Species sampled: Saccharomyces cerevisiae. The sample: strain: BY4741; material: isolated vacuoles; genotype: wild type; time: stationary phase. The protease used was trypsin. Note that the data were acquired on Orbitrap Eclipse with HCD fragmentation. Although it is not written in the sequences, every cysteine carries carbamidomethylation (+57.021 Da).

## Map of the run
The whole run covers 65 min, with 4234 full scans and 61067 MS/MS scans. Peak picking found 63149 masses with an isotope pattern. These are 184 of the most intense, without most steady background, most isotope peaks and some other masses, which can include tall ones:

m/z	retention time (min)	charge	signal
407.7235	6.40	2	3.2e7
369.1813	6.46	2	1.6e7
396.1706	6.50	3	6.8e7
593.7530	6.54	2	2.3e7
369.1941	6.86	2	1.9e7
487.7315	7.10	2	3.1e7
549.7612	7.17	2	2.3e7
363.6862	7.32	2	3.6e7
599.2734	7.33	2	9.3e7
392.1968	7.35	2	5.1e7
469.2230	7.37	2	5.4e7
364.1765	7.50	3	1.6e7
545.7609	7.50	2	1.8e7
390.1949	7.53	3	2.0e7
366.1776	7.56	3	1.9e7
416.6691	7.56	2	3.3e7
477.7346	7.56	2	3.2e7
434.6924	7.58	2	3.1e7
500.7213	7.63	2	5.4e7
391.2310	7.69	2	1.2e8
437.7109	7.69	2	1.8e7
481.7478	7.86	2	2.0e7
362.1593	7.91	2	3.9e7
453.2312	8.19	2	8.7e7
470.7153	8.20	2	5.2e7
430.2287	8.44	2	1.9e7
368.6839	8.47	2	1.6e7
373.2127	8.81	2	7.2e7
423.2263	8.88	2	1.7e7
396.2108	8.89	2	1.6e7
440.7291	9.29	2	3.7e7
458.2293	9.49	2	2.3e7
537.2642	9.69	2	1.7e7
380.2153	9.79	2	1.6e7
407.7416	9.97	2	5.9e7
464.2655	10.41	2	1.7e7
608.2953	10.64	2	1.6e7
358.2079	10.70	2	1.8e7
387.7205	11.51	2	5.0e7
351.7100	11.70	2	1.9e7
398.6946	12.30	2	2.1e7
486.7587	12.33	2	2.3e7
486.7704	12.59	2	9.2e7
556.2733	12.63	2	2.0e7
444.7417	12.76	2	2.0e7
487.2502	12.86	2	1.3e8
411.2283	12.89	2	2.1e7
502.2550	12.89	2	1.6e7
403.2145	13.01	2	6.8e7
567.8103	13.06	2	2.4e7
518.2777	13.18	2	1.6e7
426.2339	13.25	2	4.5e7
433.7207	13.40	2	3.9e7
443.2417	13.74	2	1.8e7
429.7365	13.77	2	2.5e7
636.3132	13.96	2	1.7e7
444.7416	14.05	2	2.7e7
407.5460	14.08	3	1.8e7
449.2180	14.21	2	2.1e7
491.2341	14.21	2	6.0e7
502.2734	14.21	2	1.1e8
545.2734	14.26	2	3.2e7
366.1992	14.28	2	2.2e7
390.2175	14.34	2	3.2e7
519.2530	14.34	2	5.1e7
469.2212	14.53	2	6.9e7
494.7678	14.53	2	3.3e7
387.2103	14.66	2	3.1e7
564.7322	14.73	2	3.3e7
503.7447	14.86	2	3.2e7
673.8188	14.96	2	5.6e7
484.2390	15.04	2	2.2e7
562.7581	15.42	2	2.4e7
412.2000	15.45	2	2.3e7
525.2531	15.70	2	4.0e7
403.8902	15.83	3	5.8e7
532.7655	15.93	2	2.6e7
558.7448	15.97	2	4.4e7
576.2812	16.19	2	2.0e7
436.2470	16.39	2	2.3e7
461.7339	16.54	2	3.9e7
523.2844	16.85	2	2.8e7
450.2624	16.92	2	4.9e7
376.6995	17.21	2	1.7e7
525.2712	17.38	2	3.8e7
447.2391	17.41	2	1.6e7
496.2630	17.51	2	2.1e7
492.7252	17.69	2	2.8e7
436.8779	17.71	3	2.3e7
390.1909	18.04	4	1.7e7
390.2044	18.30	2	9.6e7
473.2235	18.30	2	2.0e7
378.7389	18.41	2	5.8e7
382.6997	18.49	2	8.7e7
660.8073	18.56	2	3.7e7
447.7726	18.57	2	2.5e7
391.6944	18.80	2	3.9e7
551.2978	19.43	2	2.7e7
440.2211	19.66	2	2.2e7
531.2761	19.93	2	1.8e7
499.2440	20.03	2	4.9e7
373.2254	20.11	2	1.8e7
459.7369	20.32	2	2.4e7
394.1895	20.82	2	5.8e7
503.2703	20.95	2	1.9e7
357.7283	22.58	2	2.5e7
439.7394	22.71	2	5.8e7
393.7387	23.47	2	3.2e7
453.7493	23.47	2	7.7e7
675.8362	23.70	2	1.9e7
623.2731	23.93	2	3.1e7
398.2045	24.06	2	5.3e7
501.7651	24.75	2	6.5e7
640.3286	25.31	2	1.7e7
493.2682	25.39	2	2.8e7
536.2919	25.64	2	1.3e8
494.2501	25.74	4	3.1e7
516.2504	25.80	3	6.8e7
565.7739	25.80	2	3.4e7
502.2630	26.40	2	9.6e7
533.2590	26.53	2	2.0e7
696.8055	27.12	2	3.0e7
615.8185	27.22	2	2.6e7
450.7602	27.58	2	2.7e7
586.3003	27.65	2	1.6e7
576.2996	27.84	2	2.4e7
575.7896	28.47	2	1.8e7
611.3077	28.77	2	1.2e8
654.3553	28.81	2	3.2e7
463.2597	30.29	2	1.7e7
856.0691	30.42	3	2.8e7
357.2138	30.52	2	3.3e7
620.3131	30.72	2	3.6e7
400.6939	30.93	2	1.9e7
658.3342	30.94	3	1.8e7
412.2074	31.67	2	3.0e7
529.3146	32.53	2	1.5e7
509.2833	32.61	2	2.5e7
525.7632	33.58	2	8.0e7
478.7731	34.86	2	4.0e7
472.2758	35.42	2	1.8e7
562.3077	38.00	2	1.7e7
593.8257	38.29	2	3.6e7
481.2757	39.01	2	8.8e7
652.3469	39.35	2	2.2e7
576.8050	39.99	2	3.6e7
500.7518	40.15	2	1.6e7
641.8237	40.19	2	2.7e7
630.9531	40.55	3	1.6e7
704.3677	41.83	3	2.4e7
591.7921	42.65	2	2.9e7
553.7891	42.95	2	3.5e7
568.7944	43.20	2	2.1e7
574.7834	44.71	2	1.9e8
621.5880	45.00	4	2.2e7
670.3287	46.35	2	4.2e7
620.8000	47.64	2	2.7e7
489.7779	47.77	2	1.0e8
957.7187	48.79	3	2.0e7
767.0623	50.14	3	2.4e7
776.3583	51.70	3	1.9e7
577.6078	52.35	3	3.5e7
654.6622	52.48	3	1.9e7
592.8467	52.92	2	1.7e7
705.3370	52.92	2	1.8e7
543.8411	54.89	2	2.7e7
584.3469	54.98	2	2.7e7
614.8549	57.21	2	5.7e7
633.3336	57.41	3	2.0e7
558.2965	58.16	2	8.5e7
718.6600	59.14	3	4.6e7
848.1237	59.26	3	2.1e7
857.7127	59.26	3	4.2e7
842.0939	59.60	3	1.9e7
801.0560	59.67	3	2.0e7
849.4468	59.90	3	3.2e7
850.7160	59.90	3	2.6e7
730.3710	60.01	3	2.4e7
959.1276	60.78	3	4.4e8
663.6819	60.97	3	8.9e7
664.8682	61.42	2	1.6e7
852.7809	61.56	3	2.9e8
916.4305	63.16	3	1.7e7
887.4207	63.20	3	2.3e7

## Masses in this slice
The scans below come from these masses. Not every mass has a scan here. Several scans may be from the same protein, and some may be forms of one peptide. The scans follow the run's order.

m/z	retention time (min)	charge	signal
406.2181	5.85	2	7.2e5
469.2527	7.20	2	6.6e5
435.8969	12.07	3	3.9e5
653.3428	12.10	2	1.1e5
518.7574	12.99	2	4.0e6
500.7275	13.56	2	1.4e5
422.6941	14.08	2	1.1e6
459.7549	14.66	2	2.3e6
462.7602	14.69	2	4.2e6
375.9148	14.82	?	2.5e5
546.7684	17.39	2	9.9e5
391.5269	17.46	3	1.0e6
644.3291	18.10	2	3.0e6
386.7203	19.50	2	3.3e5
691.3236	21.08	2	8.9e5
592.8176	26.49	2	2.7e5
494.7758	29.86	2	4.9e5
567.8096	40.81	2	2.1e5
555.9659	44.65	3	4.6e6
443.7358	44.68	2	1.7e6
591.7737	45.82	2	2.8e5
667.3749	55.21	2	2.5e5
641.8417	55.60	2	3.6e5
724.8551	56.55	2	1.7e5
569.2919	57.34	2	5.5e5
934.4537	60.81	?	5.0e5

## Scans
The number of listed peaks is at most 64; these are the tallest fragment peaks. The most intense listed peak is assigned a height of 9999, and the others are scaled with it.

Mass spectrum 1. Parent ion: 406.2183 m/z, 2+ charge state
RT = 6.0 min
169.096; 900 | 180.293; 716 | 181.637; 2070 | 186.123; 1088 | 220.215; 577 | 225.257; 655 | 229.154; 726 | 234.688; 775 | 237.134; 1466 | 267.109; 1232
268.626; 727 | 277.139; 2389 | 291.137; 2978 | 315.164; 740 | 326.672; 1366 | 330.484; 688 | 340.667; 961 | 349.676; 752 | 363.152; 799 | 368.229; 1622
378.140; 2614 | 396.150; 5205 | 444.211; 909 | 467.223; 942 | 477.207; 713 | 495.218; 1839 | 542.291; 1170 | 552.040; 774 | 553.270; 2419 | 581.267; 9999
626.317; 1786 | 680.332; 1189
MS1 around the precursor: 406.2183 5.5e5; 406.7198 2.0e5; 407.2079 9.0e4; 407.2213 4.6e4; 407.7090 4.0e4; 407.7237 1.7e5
Best hit: GKEEHVL (fairly confident)
Peak identities:
| m/z | ion |
|---|---|
| 368.229 | y3 +HVL |
| 626.317 | y5 +EE |
| 186.123 | b2 +GK |
| 315.164 | b3 +E |
| 444.211 | b4 +E |
| 581.267 | b5 +H |
| 291.137 | b5^2 |
| 680.332 | b6 +V |
| 340.667 | b6^2 |
| 169.096 | b2-NH3 |
| 553.270 | a5 |
| 237.134 | int(HV) |
| 267.109 | int(EH) |
| 378.140 | int(EEH-H2O) |
| 396.150 | int(EEH) |
| 495.218 | int(EEHV) |

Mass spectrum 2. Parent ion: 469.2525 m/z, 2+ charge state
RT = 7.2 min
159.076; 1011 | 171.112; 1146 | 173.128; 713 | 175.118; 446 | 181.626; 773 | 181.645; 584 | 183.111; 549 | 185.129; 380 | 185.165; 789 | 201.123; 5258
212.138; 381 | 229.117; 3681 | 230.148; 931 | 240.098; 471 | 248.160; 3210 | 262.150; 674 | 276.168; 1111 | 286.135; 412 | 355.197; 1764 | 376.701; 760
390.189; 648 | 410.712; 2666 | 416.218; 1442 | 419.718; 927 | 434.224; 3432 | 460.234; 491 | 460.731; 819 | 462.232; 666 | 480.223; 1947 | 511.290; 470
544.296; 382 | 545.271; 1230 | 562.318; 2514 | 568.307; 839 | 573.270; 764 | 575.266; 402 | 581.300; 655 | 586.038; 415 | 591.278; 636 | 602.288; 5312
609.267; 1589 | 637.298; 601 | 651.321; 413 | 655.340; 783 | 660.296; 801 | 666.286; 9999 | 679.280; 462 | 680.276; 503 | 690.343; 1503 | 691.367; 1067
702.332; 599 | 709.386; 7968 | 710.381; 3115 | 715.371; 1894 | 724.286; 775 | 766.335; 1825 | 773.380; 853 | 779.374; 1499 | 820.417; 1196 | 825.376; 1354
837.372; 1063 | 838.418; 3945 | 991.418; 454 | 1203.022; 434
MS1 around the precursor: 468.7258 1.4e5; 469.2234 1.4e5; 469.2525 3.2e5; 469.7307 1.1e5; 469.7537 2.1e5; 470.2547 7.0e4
Best hit: VEFKGETK (confident)
Peak identities:
| m/z | ion |
|---|---|
| 248.160 | y2 +TK |
| 434.224 | y4 +GE |
| 562.318 | y5 +K |
| 709.386 | y6 +F |
| 355.197 | y6^2 |
| 419.718 | y7^2 +E |
| 229.117 | b2 +VE |
| 690.343 | b6 |
| 230.148 | y2-H2O |
| 820.417 | y7-H2O |
| 410.712 | y7-H2O^2 |
| 773.380 | b7-H2O |
| 201.123 | a2 |
| 276.168 | int(FK) |
| 462.232 | int(EFKG) |

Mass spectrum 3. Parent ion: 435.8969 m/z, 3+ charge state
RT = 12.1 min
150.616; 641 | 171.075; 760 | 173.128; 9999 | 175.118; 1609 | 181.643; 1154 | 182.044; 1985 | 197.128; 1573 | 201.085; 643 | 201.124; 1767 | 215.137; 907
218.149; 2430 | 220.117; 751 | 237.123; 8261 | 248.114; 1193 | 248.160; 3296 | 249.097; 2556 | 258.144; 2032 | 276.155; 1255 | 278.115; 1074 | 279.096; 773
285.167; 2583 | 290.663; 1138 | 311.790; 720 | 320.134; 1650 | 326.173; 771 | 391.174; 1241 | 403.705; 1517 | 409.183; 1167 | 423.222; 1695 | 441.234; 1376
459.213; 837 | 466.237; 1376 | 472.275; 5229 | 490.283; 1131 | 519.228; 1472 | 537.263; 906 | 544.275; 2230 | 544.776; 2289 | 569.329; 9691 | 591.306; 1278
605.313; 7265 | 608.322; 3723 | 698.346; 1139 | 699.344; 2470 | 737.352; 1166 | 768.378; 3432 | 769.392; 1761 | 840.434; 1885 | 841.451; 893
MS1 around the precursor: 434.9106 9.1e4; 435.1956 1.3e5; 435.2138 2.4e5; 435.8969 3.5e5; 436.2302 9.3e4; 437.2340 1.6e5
Best hit: SLQHAAEPPVEK (confident)
Peak identities:
| m/z | ion |
|---|---|
| 276.155 | y2 +EK |
| 472.275 | y4 +PV |
| 569.329 | y5 +P |
| 285.167 | y5^2 |
| 840.434 | y8 +AAE |
| 201.124 | b2 +SL |
| 466.237 | b4 +QH |
| 608.322 | b6 +AA |
| 737.352 | b7 +E |
| 258.144 | y2-H2O |
| 544.275 | y10-H2O^2 |
| 544.776 | y10-NH3^2 |
| 173.128 | a2 |
| 197.128 | int(PV) |
| 201.085 | int(AE) |
| 409.183 | int(HAAE) |
| 423.222 | int(EPPV) |

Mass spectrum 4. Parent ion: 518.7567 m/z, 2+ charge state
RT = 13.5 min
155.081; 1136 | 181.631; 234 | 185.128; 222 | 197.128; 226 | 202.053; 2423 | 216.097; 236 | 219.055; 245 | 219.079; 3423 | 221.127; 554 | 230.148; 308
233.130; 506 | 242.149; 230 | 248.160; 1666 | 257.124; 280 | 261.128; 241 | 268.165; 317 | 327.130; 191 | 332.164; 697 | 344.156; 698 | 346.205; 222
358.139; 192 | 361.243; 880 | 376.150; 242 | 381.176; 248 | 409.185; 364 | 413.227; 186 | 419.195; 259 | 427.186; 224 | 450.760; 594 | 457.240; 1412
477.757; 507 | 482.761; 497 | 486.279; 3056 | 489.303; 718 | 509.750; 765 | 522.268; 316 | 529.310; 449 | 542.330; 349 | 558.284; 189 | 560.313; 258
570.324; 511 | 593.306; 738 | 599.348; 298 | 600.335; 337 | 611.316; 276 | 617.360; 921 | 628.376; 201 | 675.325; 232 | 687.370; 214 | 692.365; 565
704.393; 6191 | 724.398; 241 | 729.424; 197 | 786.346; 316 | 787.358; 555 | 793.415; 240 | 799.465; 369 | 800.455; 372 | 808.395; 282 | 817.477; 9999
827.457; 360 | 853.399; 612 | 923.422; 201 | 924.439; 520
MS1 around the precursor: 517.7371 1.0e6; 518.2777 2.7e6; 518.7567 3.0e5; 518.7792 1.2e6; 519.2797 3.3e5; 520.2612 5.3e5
Best hit: QDTVAISM(ox)R (fairly confident)
Peak identities:
| m/z | ion |
|---|---|
| 409.185 | y3 +SM(ox)R |
| 522.268 | y4 +I |
| 593.306 | y5 +A |
| 692.365 | y6 +V |
| 793.415 | y7 +T |
| 529.310 | y5-CH4SO |
| 628.376 | y6-CH4SO |
| 729.424 | y7-CH4SO |
| 327.130 | b3-H2O |
| 427.186 | b4-NH3 |
| 216.097 | a2 |
| 509.750 | p-H2O^2 |
Apparently also in the isolation window: AM(ox)LSQQITK, 2+, precursor 518.28. Ions: b2 219.079, y2 248.160, b3 332.164, y3 361.243, b4 419.195, y4 489.303, y5 617.360, y6 704.393, y7 817.477

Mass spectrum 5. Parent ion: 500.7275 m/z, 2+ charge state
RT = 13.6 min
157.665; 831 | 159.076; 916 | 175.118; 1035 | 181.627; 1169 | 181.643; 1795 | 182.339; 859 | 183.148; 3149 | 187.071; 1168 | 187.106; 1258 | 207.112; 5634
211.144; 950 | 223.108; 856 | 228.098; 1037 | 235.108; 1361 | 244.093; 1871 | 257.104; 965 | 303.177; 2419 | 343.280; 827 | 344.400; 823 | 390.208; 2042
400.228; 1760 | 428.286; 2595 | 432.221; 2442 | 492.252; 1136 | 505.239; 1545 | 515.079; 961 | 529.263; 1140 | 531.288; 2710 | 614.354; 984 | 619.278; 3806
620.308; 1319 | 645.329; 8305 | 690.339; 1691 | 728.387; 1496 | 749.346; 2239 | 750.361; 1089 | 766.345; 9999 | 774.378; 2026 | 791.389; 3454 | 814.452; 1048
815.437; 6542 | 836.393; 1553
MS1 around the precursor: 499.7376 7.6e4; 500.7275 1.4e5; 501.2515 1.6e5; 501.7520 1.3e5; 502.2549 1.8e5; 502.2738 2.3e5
Best hit: AYFNDSQR (confident)
Peak identities:
| m/z | ion |
|---|---|
| 175.118 | y1 +R |
| 303.177 | y2 +Q |
| 390.208 | y3 +S |
| 505.239 | y4 +D |
| 619.278 | y5 +N |
| 766.345 | y6 +F |
| 235.108 | b2 +AY |
| 207.112 | a2 |

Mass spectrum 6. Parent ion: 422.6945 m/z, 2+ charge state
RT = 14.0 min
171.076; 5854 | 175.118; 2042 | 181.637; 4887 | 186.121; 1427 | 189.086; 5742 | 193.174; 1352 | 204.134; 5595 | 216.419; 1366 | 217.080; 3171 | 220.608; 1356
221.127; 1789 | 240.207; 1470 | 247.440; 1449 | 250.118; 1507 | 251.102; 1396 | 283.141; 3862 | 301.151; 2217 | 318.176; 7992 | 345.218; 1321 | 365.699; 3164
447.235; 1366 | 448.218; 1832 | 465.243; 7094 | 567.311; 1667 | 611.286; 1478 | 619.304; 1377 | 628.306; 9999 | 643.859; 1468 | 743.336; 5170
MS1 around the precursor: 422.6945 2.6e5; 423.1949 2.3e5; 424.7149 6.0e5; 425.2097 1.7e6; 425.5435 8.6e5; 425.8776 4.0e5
Best hit: TDYFNGK (confident)
Peak identities:
| m/z | ion |
|---|---|
| 204.134 | y2 +GK |
| 318.176 | y3 +N |
| 465.243 | y4 +F |
| 628.306 | y5 +Y |
| 743.336 | y6 +D |
| 217.080 | b2 +TD |
| 186.121 | y2-H2O |
| 301.151 | y3-NH3 |
| 447.235 | y4-H2O |
| 448.218 | y4-NH3 |
| 189.086 | a2 |

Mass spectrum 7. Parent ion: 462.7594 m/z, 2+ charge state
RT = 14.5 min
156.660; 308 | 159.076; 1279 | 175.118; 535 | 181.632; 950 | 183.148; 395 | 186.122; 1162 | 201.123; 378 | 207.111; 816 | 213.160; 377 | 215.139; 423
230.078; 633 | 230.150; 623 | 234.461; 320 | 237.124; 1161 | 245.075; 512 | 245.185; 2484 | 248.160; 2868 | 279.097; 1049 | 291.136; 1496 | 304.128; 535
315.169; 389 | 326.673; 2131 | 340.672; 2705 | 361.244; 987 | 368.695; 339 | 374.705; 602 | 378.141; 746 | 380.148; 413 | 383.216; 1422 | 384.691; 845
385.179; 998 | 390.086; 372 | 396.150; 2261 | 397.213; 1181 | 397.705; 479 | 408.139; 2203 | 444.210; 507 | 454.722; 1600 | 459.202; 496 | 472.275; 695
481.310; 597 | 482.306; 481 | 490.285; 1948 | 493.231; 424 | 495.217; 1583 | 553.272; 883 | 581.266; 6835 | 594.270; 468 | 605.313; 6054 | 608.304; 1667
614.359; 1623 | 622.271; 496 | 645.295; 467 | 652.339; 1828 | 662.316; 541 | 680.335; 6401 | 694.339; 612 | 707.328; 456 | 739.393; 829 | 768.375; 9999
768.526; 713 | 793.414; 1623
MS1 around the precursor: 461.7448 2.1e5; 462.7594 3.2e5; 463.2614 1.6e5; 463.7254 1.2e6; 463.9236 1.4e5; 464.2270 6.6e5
Compared with scan 1, the neutral mass is about 113.08 Da heavier. Shared peaks include that scan's b2, b3, b4, b5, b5^2, b6 and b6^2. Moved by the same mass: that scan's y3 to 481.310 (y4 here), y5 to 739.393 (y6 here).
Best hit: GKEEHVLI (fairly confident)
Peak identities:
| m/z | ion |
|---|---|
| 245.185 | y2 +LI |
| 481.310 | y4 +HV |
| 739.393 | y6 +EE |
| 186.122 | b2 +GK |
| 315.169 | b3 +E |
| 444.210 | b4 +E |
| 581.266 | b5 +H |
| 291.136 | b5^2 |
| 680.335 | b6 +V |
| 340.672 | b6^2 |
| 793.414 | b7 +L |
| 397.213 | b7^2 |
| 662.316 | b6-H2O |
| 553.272 | a5 |
| 652.339 | a6 |
| 378.141 | int(EEH-H2O) |
| 396.150 | int(EEH) |
| 495.217 | int(EEHV) |

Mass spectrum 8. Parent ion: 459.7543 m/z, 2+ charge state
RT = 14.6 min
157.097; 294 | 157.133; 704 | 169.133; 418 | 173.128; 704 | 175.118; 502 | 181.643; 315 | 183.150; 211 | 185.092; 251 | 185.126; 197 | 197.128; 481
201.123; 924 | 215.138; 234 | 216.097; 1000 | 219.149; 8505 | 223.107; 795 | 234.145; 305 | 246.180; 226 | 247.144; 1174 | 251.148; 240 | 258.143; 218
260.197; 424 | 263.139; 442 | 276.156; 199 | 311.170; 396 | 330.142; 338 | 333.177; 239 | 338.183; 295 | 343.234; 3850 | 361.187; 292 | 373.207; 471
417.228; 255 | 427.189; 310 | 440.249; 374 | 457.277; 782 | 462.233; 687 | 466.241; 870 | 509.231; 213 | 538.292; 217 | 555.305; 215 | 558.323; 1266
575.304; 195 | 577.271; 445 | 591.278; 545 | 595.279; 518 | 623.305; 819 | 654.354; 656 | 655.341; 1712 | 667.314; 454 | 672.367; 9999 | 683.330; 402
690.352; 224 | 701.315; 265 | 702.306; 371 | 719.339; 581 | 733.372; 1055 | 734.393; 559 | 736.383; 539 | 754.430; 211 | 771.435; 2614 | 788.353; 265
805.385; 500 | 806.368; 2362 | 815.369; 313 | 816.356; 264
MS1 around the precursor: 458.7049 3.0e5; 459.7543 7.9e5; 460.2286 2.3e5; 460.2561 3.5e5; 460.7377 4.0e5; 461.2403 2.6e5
Best hit: FVNTNPVK (confident)
Peak identities:
| m/z | ion |
|---|---|
| 246.180 | y2 +VK |
| 343.234 | y3 +P |
| 457.277 | y4 +N |
| 558.323 | y5 +T |
| 672.367 | y6 +N |
| 771.435 | y7 +V |
| 247.144 | b2 +FV |
| 361.187 | b3 +N |
| 462.233 | b4 +T |
| 440.249 | y4-NH3 |
| 654.354 | y6-H2O |
| 655.341 | y6-NH3 |
| 219.149 | a2 |
| 169.133 | int(PV-CO) |
| 197.128 | int(PV) |
| 216.097 | int(NT) |
| 311.170 | int(NPV) |
| 330.142 | int(NTN) |

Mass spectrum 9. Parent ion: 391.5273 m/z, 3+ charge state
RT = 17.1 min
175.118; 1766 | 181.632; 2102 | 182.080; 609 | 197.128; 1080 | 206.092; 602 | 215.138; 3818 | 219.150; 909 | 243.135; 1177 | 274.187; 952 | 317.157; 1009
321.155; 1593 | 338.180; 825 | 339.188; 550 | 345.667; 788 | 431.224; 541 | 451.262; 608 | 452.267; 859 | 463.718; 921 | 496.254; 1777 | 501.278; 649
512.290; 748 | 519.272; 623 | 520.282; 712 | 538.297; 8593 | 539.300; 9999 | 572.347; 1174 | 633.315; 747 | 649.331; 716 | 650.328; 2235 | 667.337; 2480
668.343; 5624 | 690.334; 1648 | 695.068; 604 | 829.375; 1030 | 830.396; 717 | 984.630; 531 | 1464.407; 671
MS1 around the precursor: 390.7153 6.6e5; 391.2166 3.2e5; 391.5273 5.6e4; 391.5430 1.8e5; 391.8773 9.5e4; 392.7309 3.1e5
Best hit: no confident match

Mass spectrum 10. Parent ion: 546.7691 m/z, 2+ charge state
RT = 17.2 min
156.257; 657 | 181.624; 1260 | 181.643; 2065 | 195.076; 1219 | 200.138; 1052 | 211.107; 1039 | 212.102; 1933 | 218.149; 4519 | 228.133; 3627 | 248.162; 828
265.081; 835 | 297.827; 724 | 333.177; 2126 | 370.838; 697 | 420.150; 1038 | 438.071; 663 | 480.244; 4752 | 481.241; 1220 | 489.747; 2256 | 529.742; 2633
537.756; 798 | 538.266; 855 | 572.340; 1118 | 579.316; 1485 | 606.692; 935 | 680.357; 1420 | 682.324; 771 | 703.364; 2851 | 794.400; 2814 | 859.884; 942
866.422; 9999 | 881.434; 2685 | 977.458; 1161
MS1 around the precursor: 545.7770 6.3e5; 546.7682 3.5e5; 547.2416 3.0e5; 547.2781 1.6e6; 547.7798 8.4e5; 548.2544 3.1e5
Best hit: NPSNTVFDAK (confident)
Peak identities:
| m/z | ion |
|---|---|
| 218.149 | y2 +AK |
| 333.177 | y3 +D |
| 480.244 | y4 +F |
| 579.316 | y5 +V |
| 680.357 | y6 +T |
| 794.400 | y7 +N |
| 881.434 | y8 +S |
| 489.747 | y9^2 +P |
| 212.102 | b2 +NP |
| 200.138 | y2-H2O |
| 481.241 | y9-NH3^2 |
| 195.076 | b2-NH3 |
| 537.756 | p-H2O^2 |
| 538.266 | p-NH3^2 |

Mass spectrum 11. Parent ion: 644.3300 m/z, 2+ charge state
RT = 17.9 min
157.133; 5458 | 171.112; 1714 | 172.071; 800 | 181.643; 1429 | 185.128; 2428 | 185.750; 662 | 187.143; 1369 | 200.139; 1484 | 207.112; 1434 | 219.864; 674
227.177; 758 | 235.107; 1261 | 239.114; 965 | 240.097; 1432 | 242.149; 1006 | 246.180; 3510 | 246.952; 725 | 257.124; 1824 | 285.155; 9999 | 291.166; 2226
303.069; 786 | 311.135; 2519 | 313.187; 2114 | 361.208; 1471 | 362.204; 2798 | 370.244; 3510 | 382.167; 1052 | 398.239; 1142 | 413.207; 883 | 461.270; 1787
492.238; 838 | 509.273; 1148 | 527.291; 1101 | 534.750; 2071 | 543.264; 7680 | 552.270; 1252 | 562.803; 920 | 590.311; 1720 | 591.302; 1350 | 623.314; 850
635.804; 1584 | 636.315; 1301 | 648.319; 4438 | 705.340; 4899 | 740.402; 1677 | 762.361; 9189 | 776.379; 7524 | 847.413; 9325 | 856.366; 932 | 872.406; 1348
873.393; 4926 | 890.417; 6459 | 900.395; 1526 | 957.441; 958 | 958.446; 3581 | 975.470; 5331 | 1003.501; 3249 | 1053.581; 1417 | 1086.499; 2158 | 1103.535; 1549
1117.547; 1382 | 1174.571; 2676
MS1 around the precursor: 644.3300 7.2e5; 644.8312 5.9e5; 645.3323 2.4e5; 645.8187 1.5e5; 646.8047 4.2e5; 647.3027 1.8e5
Best hit: LGNLQNGTEDVK (confident)
Peak identities:
| m/z | ion |
|---|---|
| 246.180 | y2 +VK |
| 361.208 | y3 +D |
| 591.302 | y5 +TE |
| 648.319 | y6 +G |
| 762.361 | y7 +N |
| 890.417 | y8 +Q |
| 1003.501 | y9 +L |
| 1117.547 | y10 +N |
| 1174.571 | y11 +G |
| 171.112 | b2 +LG |
| 285.155 | b3 +N |
| 398.239 | b4 +L |
| 872.406 | y8-H2O |
| 873.393 | y8-NH3 |
| 509.273 | b5-NH3 |
| 623.314 | b6-NH3 |
| 370.244 | a4 |

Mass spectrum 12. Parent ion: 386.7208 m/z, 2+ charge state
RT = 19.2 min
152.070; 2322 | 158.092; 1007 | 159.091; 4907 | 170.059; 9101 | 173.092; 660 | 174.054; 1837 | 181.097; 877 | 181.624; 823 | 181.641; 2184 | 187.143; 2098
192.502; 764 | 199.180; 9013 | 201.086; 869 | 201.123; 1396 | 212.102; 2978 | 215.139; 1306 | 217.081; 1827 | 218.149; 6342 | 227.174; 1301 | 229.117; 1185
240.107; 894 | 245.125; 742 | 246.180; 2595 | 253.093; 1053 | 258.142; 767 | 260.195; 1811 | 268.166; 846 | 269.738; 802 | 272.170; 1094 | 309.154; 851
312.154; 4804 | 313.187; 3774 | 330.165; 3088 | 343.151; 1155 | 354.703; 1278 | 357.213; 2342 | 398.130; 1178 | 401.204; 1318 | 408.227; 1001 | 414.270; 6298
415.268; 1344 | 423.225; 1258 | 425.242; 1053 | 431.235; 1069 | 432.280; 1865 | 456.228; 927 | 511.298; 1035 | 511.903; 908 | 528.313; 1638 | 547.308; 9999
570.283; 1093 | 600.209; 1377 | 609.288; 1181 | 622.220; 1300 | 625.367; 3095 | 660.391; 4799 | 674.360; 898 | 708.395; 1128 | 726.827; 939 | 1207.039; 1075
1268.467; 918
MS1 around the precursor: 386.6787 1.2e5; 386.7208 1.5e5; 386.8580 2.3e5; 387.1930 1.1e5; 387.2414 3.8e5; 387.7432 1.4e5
Best hit: FPNPVAK (confident)
Peak identities:
| m/z | ion |
|---|---|
| 218.149 | y2 +AK |
| 414.270 | y4 +PV |
| 528.313 | y5 +N |
| 625.367 | y6 +P |
| 313.187 | y6^2 |
| 245.125 | b2 +FP |
| 456.228 | b4 +NP |
| 201.123 | y2-NH3 |

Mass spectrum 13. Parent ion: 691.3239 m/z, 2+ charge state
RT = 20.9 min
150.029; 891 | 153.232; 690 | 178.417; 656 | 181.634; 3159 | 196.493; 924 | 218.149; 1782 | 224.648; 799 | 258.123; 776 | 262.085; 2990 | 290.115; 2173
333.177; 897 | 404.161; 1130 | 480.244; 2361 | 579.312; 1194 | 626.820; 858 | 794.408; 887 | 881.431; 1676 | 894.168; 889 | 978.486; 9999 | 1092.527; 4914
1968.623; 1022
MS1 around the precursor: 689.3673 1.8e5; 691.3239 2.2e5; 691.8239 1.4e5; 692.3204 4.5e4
Relative to scan 10, the neutral mass is about 289.11 Da heavier. Shared peaks include that scan's y2, y3, y4, y5, y7 and y8.
Best hit: AAM(ox)NPSNTVFDAK (confident)
Peak identities:
| m/z | ion |
|---|---|
| 218.149 | y2 +AK |
| 333.177 | y3 +D |
| 480.244 | y4 +F |
| 579.312 | y5 +V |
| 794.408 | y7 +NT |
| 881.431 | y8 +S |
| 978.486 | y9 +P |
| 1092.527 | y10 +N |
| 290.115 | b3 +AAM(ox) |
| 404.161 | b4 +N |
| 262.085 | int(M(ox)N) |

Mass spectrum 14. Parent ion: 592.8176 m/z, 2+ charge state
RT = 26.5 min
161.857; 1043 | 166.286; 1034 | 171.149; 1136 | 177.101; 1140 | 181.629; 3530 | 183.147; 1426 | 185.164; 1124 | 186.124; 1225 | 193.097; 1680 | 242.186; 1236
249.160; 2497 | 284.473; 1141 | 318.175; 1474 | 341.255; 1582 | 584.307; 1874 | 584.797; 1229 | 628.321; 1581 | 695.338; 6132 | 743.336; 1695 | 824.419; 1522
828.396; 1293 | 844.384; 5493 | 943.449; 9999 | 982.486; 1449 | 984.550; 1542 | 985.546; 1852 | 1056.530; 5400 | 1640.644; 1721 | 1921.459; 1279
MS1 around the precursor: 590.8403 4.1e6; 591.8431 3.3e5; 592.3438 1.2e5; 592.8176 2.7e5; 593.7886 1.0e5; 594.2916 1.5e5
Best hit: KLVTDYFNGK (confident)
Peak identities:
| m/z | ion |
|---|---|
| 318.175 | y3 +NGK |
| 743.336 | y6 +DYF |
| 844.384 | y7 +T |
| 943.449 | y8 +V |
| 1056.530 | y9 +L |
| 242.186 | b2 +KL |
| 341.255 | b3 +V |
| 186.124 | y2-H2O |
| 584.307 | p-NH3^2 |

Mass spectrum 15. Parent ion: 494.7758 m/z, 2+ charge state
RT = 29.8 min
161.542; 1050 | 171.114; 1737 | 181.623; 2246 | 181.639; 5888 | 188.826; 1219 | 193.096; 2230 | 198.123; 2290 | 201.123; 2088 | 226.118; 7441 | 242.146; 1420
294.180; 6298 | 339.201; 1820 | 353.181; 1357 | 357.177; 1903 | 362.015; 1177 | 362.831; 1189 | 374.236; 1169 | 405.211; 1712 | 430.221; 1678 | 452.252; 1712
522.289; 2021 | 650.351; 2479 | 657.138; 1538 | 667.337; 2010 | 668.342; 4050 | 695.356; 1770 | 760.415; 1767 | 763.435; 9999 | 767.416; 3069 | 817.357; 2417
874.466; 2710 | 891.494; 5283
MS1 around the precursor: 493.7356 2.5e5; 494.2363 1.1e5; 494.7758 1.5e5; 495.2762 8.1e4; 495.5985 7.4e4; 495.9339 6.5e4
Best hit: PQIQVEFK (confident)
Peak identities:
| m/z | ion |
|---|---|
| 294.180 | y2 +FK |
| 522.289 | y4 +VE |
| 650.351 | y5 +Q |
| 763.435 | y6 +I |
| 891.494 | y7 +Q |
| 226.118 | b2 +PQ |
| 339.201 | b3 +I |
| 405.211 | y3-H2O |
| 874.466 | y7-NH3 |
| 198.123 | a2 |
| 357.177 | int(QVE) |

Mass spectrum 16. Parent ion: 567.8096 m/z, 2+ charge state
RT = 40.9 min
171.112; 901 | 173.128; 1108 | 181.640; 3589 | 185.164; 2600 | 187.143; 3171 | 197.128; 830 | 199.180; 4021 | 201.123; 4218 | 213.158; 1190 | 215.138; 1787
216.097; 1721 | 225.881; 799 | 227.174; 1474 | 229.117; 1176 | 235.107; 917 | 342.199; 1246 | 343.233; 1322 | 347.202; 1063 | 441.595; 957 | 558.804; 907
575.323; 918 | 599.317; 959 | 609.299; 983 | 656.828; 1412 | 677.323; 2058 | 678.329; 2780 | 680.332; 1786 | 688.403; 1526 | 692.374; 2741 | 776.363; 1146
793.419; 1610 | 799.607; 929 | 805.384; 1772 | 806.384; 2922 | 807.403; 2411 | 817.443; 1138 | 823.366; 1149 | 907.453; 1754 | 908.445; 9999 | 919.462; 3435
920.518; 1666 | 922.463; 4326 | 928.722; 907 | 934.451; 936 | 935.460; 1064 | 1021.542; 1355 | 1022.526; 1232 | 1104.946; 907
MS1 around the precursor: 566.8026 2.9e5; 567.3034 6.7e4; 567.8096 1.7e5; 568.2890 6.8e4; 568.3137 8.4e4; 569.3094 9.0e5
Best hit: IVELAFDATR (confident)
Peak identities:
| m/z | ion |
|---|---|
| 347.202 | y3 +ATR |
| 609.299 | y5 +FD |
| 680.332 | y6 +A |
| 793.419 | y7 +L |
| 922.463 | y8 +E |
| 1021.542 | y9 +V |
| 213.158 | b2 +IV |
| 342.199 | b3 +E |
| 185.164 | a2 |
| 558.804 | p-H2O^2 |

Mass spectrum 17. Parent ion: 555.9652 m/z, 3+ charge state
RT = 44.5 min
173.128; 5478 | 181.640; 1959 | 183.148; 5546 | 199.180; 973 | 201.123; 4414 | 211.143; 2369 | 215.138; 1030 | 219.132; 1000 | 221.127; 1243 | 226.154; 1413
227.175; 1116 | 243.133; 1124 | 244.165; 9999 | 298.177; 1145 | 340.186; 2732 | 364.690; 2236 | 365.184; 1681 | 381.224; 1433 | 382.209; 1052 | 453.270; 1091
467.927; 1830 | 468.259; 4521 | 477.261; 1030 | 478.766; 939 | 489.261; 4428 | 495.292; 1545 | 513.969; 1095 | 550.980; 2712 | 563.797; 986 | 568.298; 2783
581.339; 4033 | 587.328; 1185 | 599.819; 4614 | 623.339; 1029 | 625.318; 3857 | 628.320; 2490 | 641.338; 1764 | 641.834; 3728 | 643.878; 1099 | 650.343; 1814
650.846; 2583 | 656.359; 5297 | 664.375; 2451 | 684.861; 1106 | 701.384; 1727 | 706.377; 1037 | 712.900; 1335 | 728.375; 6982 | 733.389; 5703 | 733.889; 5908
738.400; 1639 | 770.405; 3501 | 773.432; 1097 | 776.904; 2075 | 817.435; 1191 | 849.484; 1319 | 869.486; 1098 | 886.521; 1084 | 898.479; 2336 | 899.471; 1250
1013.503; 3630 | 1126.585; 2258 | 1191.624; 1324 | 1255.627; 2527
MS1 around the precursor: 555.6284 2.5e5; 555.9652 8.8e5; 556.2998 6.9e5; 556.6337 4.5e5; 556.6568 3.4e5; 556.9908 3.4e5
Best hit: ISPIELDGIM(ox)LSHPK (confident)
Peak identities:
| m/z | ion |
|---|---|
| 244.165 | y2 +PK |
| 381.224 | y3 +H |
| 468.259 | y4 +S |
| 581.339 | y5 +L |
| 728.375 | y6 +M(ox) |
| 364.690 | y6^2 |
| 898.479 | y8 +GI |
| 1013.503 | y9 +D |
| 1126.585 | y10 +L |
| 563.797 | y10^2 |
| 1255.627 | y11 +E |
| 628.320 | y11^2 |
| 684.861 | y12^2 +I |
| 733.389 | y13^2 +P |
| 489.261 | y13^3 |
| 776.904 | y14^2 +S |
| 201.123 | b2 +IS |
| 298.177 | b3 +P |
| 226.154 | y2-H2O |
| 664.375 | y6-CH4SO |
| 701.384 | y13-CH4SO^2 |
| 173.128 | a2 |
| 183.148 | int(PI-CO) |
| 211.143 | int(PI) |
| 215.138 | int(IE-CO) |
| 243.133 | int(IE) |
| 340.186 | int(PIE) |
| 453.270 | int(PIEL) |
| 568.298 | int(PIELD) |
| 625.318 | int(PIELDG) |
| 733.889 | y13^2 M+1 |

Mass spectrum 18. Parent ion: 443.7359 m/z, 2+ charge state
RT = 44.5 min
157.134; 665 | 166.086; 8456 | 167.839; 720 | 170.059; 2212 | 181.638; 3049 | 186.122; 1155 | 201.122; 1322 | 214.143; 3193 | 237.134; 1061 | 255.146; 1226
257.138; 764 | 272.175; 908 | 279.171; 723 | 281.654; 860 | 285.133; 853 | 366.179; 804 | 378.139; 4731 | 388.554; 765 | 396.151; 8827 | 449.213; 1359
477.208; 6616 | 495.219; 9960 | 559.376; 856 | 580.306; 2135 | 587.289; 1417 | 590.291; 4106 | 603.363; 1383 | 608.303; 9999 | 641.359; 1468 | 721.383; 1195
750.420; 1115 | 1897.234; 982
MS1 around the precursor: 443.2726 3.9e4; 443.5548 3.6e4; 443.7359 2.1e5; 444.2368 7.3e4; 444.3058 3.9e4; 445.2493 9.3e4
Best hit: EEHVLIF (fairly confident)
Peak identities:
| m/z | ion |
|---|---|
| 166.086 | y1 +F |
| 279.171 | y2 +I |
| 396.151 | b3 +EEH |
| 495.219 | b4 +V |
| 608.303 | b5 +L |
| 721.383 | b6 +I |
| 378.139 | b3-H2O |
| 477.208 | b4-H2O |
| 590.291 | b5-H2O |
| 580.306 | a5 |
| 237.134 | int(HV) |
| 366.179 | int(EHV) |

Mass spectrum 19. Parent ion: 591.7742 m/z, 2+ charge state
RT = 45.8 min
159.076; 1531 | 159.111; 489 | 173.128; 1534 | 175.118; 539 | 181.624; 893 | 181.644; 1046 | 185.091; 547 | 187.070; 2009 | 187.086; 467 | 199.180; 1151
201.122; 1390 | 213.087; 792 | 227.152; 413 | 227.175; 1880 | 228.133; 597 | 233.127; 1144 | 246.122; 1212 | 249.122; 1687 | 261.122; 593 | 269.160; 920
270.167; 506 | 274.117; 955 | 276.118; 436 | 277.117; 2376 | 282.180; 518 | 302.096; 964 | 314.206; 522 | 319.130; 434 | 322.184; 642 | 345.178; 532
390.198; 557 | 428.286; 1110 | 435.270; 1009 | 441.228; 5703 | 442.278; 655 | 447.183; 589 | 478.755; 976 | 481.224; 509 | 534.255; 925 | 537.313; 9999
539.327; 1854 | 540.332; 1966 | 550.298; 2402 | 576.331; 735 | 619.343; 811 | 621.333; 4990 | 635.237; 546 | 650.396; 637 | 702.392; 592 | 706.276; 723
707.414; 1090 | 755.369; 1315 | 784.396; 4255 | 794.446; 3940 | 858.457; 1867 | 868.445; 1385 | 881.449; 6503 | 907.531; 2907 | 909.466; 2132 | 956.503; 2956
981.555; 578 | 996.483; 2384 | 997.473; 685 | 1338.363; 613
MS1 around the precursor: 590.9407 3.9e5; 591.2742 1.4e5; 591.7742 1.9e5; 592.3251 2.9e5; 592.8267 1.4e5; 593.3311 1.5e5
Best hit: GEDPYADLFR (confident)
Peak identities:
| m/z | ion |
|---|---|
| 175.118 | y1 +R |
| 322.184 | y2 +F |
| 435.270 | y3 +L |
| 550.298 | y4 +D |
| 621.333 | y5 +A |
| 784.396 | y6 +Y |
| 881.449 | y7 +P |
| 441.228 | y7^2 |
| 996.483 | y8 +D |
| 187.070 | b2 +GE |
| 302.096 | b3 +D |
| 159.076 | a2 |
| 447.183 | int(DPYA) |

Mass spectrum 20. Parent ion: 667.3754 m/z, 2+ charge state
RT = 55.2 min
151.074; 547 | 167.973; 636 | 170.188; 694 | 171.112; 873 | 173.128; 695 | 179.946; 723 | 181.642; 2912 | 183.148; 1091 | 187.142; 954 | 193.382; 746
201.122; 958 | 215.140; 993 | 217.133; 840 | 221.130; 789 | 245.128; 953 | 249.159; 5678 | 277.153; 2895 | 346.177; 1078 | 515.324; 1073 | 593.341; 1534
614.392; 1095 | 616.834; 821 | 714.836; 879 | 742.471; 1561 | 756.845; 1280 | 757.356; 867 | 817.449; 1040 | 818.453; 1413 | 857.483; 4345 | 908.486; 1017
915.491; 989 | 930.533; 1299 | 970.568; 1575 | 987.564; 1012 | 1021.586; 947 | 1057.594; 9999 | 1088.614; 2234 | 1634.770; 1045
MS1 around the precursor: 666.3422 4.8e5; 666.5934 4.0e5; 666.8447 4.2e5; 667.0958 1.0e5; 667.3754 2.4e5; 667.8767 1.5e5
Best hit: YLSLDQVNLLR (confident)
Peak identities:
| m/z | ion |
|---|---|
| 515.324 | y4 |
| 614.392 | y5 +V |
| 742.471 | y6 +Q |
| 857.483 | y7 +D |
| 970.568 | y8 +L |
| 1057.594 | y9 +S |
| 277.153 | b2 +YL |
| 346.177 | b3-H2O |
| 249.159 | a2 |
| 173.128 | int(LS-CO) |
| 201.122 | int(LS) |

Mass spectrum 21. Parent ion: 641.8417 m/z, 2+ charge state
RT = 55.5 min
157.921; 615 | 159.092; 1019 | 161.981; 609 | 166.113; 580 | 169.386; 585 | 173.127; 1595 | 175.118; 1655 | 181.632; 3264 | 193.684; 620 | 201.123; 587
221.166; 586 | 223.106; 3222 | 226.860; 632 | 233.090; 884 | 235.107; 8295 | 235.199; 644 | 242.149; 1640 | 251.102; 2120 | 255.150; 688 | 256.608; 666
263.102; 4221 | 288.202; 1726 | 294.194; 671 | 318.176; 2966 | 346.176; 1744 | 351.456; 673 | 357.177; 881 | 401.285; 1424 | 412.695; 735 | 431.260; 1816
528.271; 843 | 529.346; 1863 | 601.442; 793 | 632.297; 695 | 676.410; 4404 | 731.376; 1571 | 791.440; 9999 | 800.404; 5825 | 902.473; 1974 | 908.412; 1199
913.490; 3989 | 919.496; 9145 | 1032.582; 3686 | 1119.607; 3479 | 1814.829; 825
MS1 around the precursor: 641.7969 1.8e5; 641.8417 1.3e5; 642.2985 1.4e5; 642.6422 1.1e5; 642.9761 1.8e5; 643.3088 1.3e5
Best hit: YSLQDFQILR (confident)
Peak identities:
| m/z | ion |
|---|---|
| 175.118 | y1 +R |
| 288.202 | y2 +L |
| 401.285 | y3 +I |
| 529.346 | y4 +Q |
| 676.410 | y5 +F |
| 791.440 | y6 +D |
| 919.496 | y7 +Q |
| 1032.582 | y8 +L |
| 1119.607 | y9 +S |
| 251.102 | b2 +YS |
| 902.473 | y7-NH3 |
| 233.090 | b2-H2O |
| 346.176 | b3-H2O |
| 223.106 | a2 |
| 173.127 | int(SL-CO) |
| 201.123 | int(SL) |
| 235.107 | int(DF-CO) |
| 242.149 | int(LQ) |
| 263.102 | int(DF) |
| 357.177 | int(LQD) |

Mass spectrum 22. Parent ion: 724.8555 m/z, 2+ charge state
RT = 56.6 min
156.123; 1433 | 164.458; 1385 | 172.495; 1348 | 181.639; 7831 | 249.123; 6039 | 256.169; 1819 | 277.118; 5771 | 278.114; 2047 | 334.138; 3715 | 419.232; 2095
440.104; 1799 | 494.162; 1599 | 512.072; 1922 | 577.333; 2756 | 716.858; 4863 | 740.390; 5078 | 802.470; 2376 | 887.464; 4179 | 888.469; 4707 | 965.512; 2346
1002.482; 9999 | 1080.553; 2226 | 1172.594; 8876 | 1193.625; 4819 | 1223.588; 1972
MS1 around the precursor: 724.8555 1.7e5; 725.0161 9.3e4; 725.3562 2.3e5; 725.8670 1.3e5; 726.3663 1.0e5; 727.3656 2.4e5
Best hit: FEGIDFYTSITR (confident)
Peak identities:
| m/z | ion |
|---|---|
| 577.333 | y5 |
| 740.390 | y6 +Y |
| 887.464 | y7 +F |
| 1002.482 | y8 +D |
| 1172.594 | y10 +GI |
| 277.118 | b2 +FE |
| 334.138 | b3 +G |
| 249.123 | a2 |
| 888.469 | y7 M+1 |

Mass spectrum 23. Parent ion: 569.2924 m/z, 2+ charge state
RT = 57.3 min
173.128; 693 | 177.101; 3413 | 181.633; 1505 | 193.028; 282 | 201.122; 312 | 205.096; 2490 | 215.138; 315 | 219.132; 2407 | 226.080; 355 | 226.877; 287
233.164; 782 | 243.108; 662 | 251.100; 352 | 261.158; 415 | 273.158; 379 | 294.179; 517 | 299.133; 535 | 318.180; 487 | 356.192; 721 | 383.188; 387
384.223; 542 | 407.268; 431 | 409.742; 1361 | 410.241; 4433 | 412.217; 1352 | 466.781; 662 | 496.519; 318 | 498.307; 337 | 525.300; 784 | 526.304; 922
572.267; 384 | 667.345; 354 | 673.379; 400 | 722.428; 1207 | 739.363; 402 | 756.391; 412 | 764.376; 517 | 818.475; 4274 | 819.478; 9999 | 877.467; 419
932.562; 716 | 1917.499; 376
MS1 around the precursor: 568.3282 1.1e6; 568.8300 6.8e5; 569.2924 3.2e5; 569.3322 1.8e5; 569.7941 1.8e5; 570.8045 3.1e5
Best hit: NQLESIAYSL (fairly confident)
Peak identities:
| m/z | ion |
|---|---|
| 219.132 | y2 +SL |
| 243.108 | b2 +NQ |
| 356.192 | b3 +L |
| 572.267 | b5 +ES |
| 756.391 | b7 +IA |
| 201.122 | y2-H2O |
| 764.376 | y7-H2O |
| 877.467 | y8-H2O |
| 226.080 | b2-NH3 |
| 667.345 | b6-H2O |
| 739.363 | b7-NH3 |

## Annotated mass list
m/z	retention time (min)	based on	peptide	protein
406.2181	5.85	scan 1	GKEEHVL	SSA1 (or a close relative)
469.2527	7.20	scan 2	VEFKGETK	SSA1 (or a close relative)
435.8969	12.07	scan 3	SLQHAAEPPVEK	HMO1
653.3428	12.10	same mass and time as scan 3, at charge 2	SLQHAAEPPVEK	HMO1
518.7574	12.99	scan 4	QDTVAISM(ox)R	PCS60
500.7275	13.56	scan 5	AYFNDSQR	SSA1 (or a close relative)
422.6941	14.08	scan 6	TDYFNGK	SSA1 (or a close relative)
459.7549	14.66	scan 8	FVNTNPVK	PCS60
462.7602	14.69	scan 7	GKEEHVLI	SSA1 (or a close relative)
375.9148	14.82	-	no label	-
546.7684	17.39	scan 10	NPSNTVFDAK	SSA1
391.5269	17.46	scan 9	no label	-
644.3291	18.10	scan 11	LGNLQNGTEDVK	TPK1
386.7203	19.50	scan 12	FPNPVAK	TPK1 (or a close relative)
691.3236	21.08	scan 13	AAM(ox)NPSNTVFDAK	SSA1
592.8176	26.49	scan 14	KLVTDYFNGK	SSA1 (or a close relative)
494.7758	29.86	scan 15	PQIQVEFK	SSA1 (or a close relative)
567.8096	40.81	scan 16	IVELAFDATR	PCS60
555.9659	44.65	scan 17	ISPIELDGIM(ox)LSHPK	PCS60
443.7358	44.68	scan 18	EEHVLIF	SSA1 (or a close relative)
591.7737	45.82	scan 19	GEDPYADLFR	TPK1
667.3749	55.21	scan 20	YLSLDQVNLLR	PEX11
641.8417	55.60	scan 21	YSLQDFQILR	TPK1
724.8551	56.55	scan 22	FEGIDFYTSITR	SSA1 (or a close relative)
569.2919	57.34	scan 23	NQLESIAYSL	SSA1 (or a close relative)
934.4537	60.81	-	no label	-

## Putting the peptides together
- Scans 1, 2, 5, 6, 7, 10, 13, 14, 15, 18, 22 and 23: 12 peptides of Heat shock protein SSA1 (SSA1, P10591). These scans cover residues 57-69, 99-110, 146-153, 187-195, 285-296, 345-354 and 537-546 of its 642 residues. 10 of the peptides could also come from a close relative.
- Scans 4, 8, 16 and 17: 4 peptides of Oxalate--CoA ligase (PCS60, P38137). These scans cover residues 62-70, 138-147, 174-181 and 444-458 of its 543 residues.
- Scans 11, 12, 19 and 21: 4 peptides of cAMP-dependent protein kinase type 1 (TPK1, P06244). These scans cover residues 82-91, 182-188, 325-336 and 386-395 of its 397 residues. 1 of the peptides could also come from a close relative.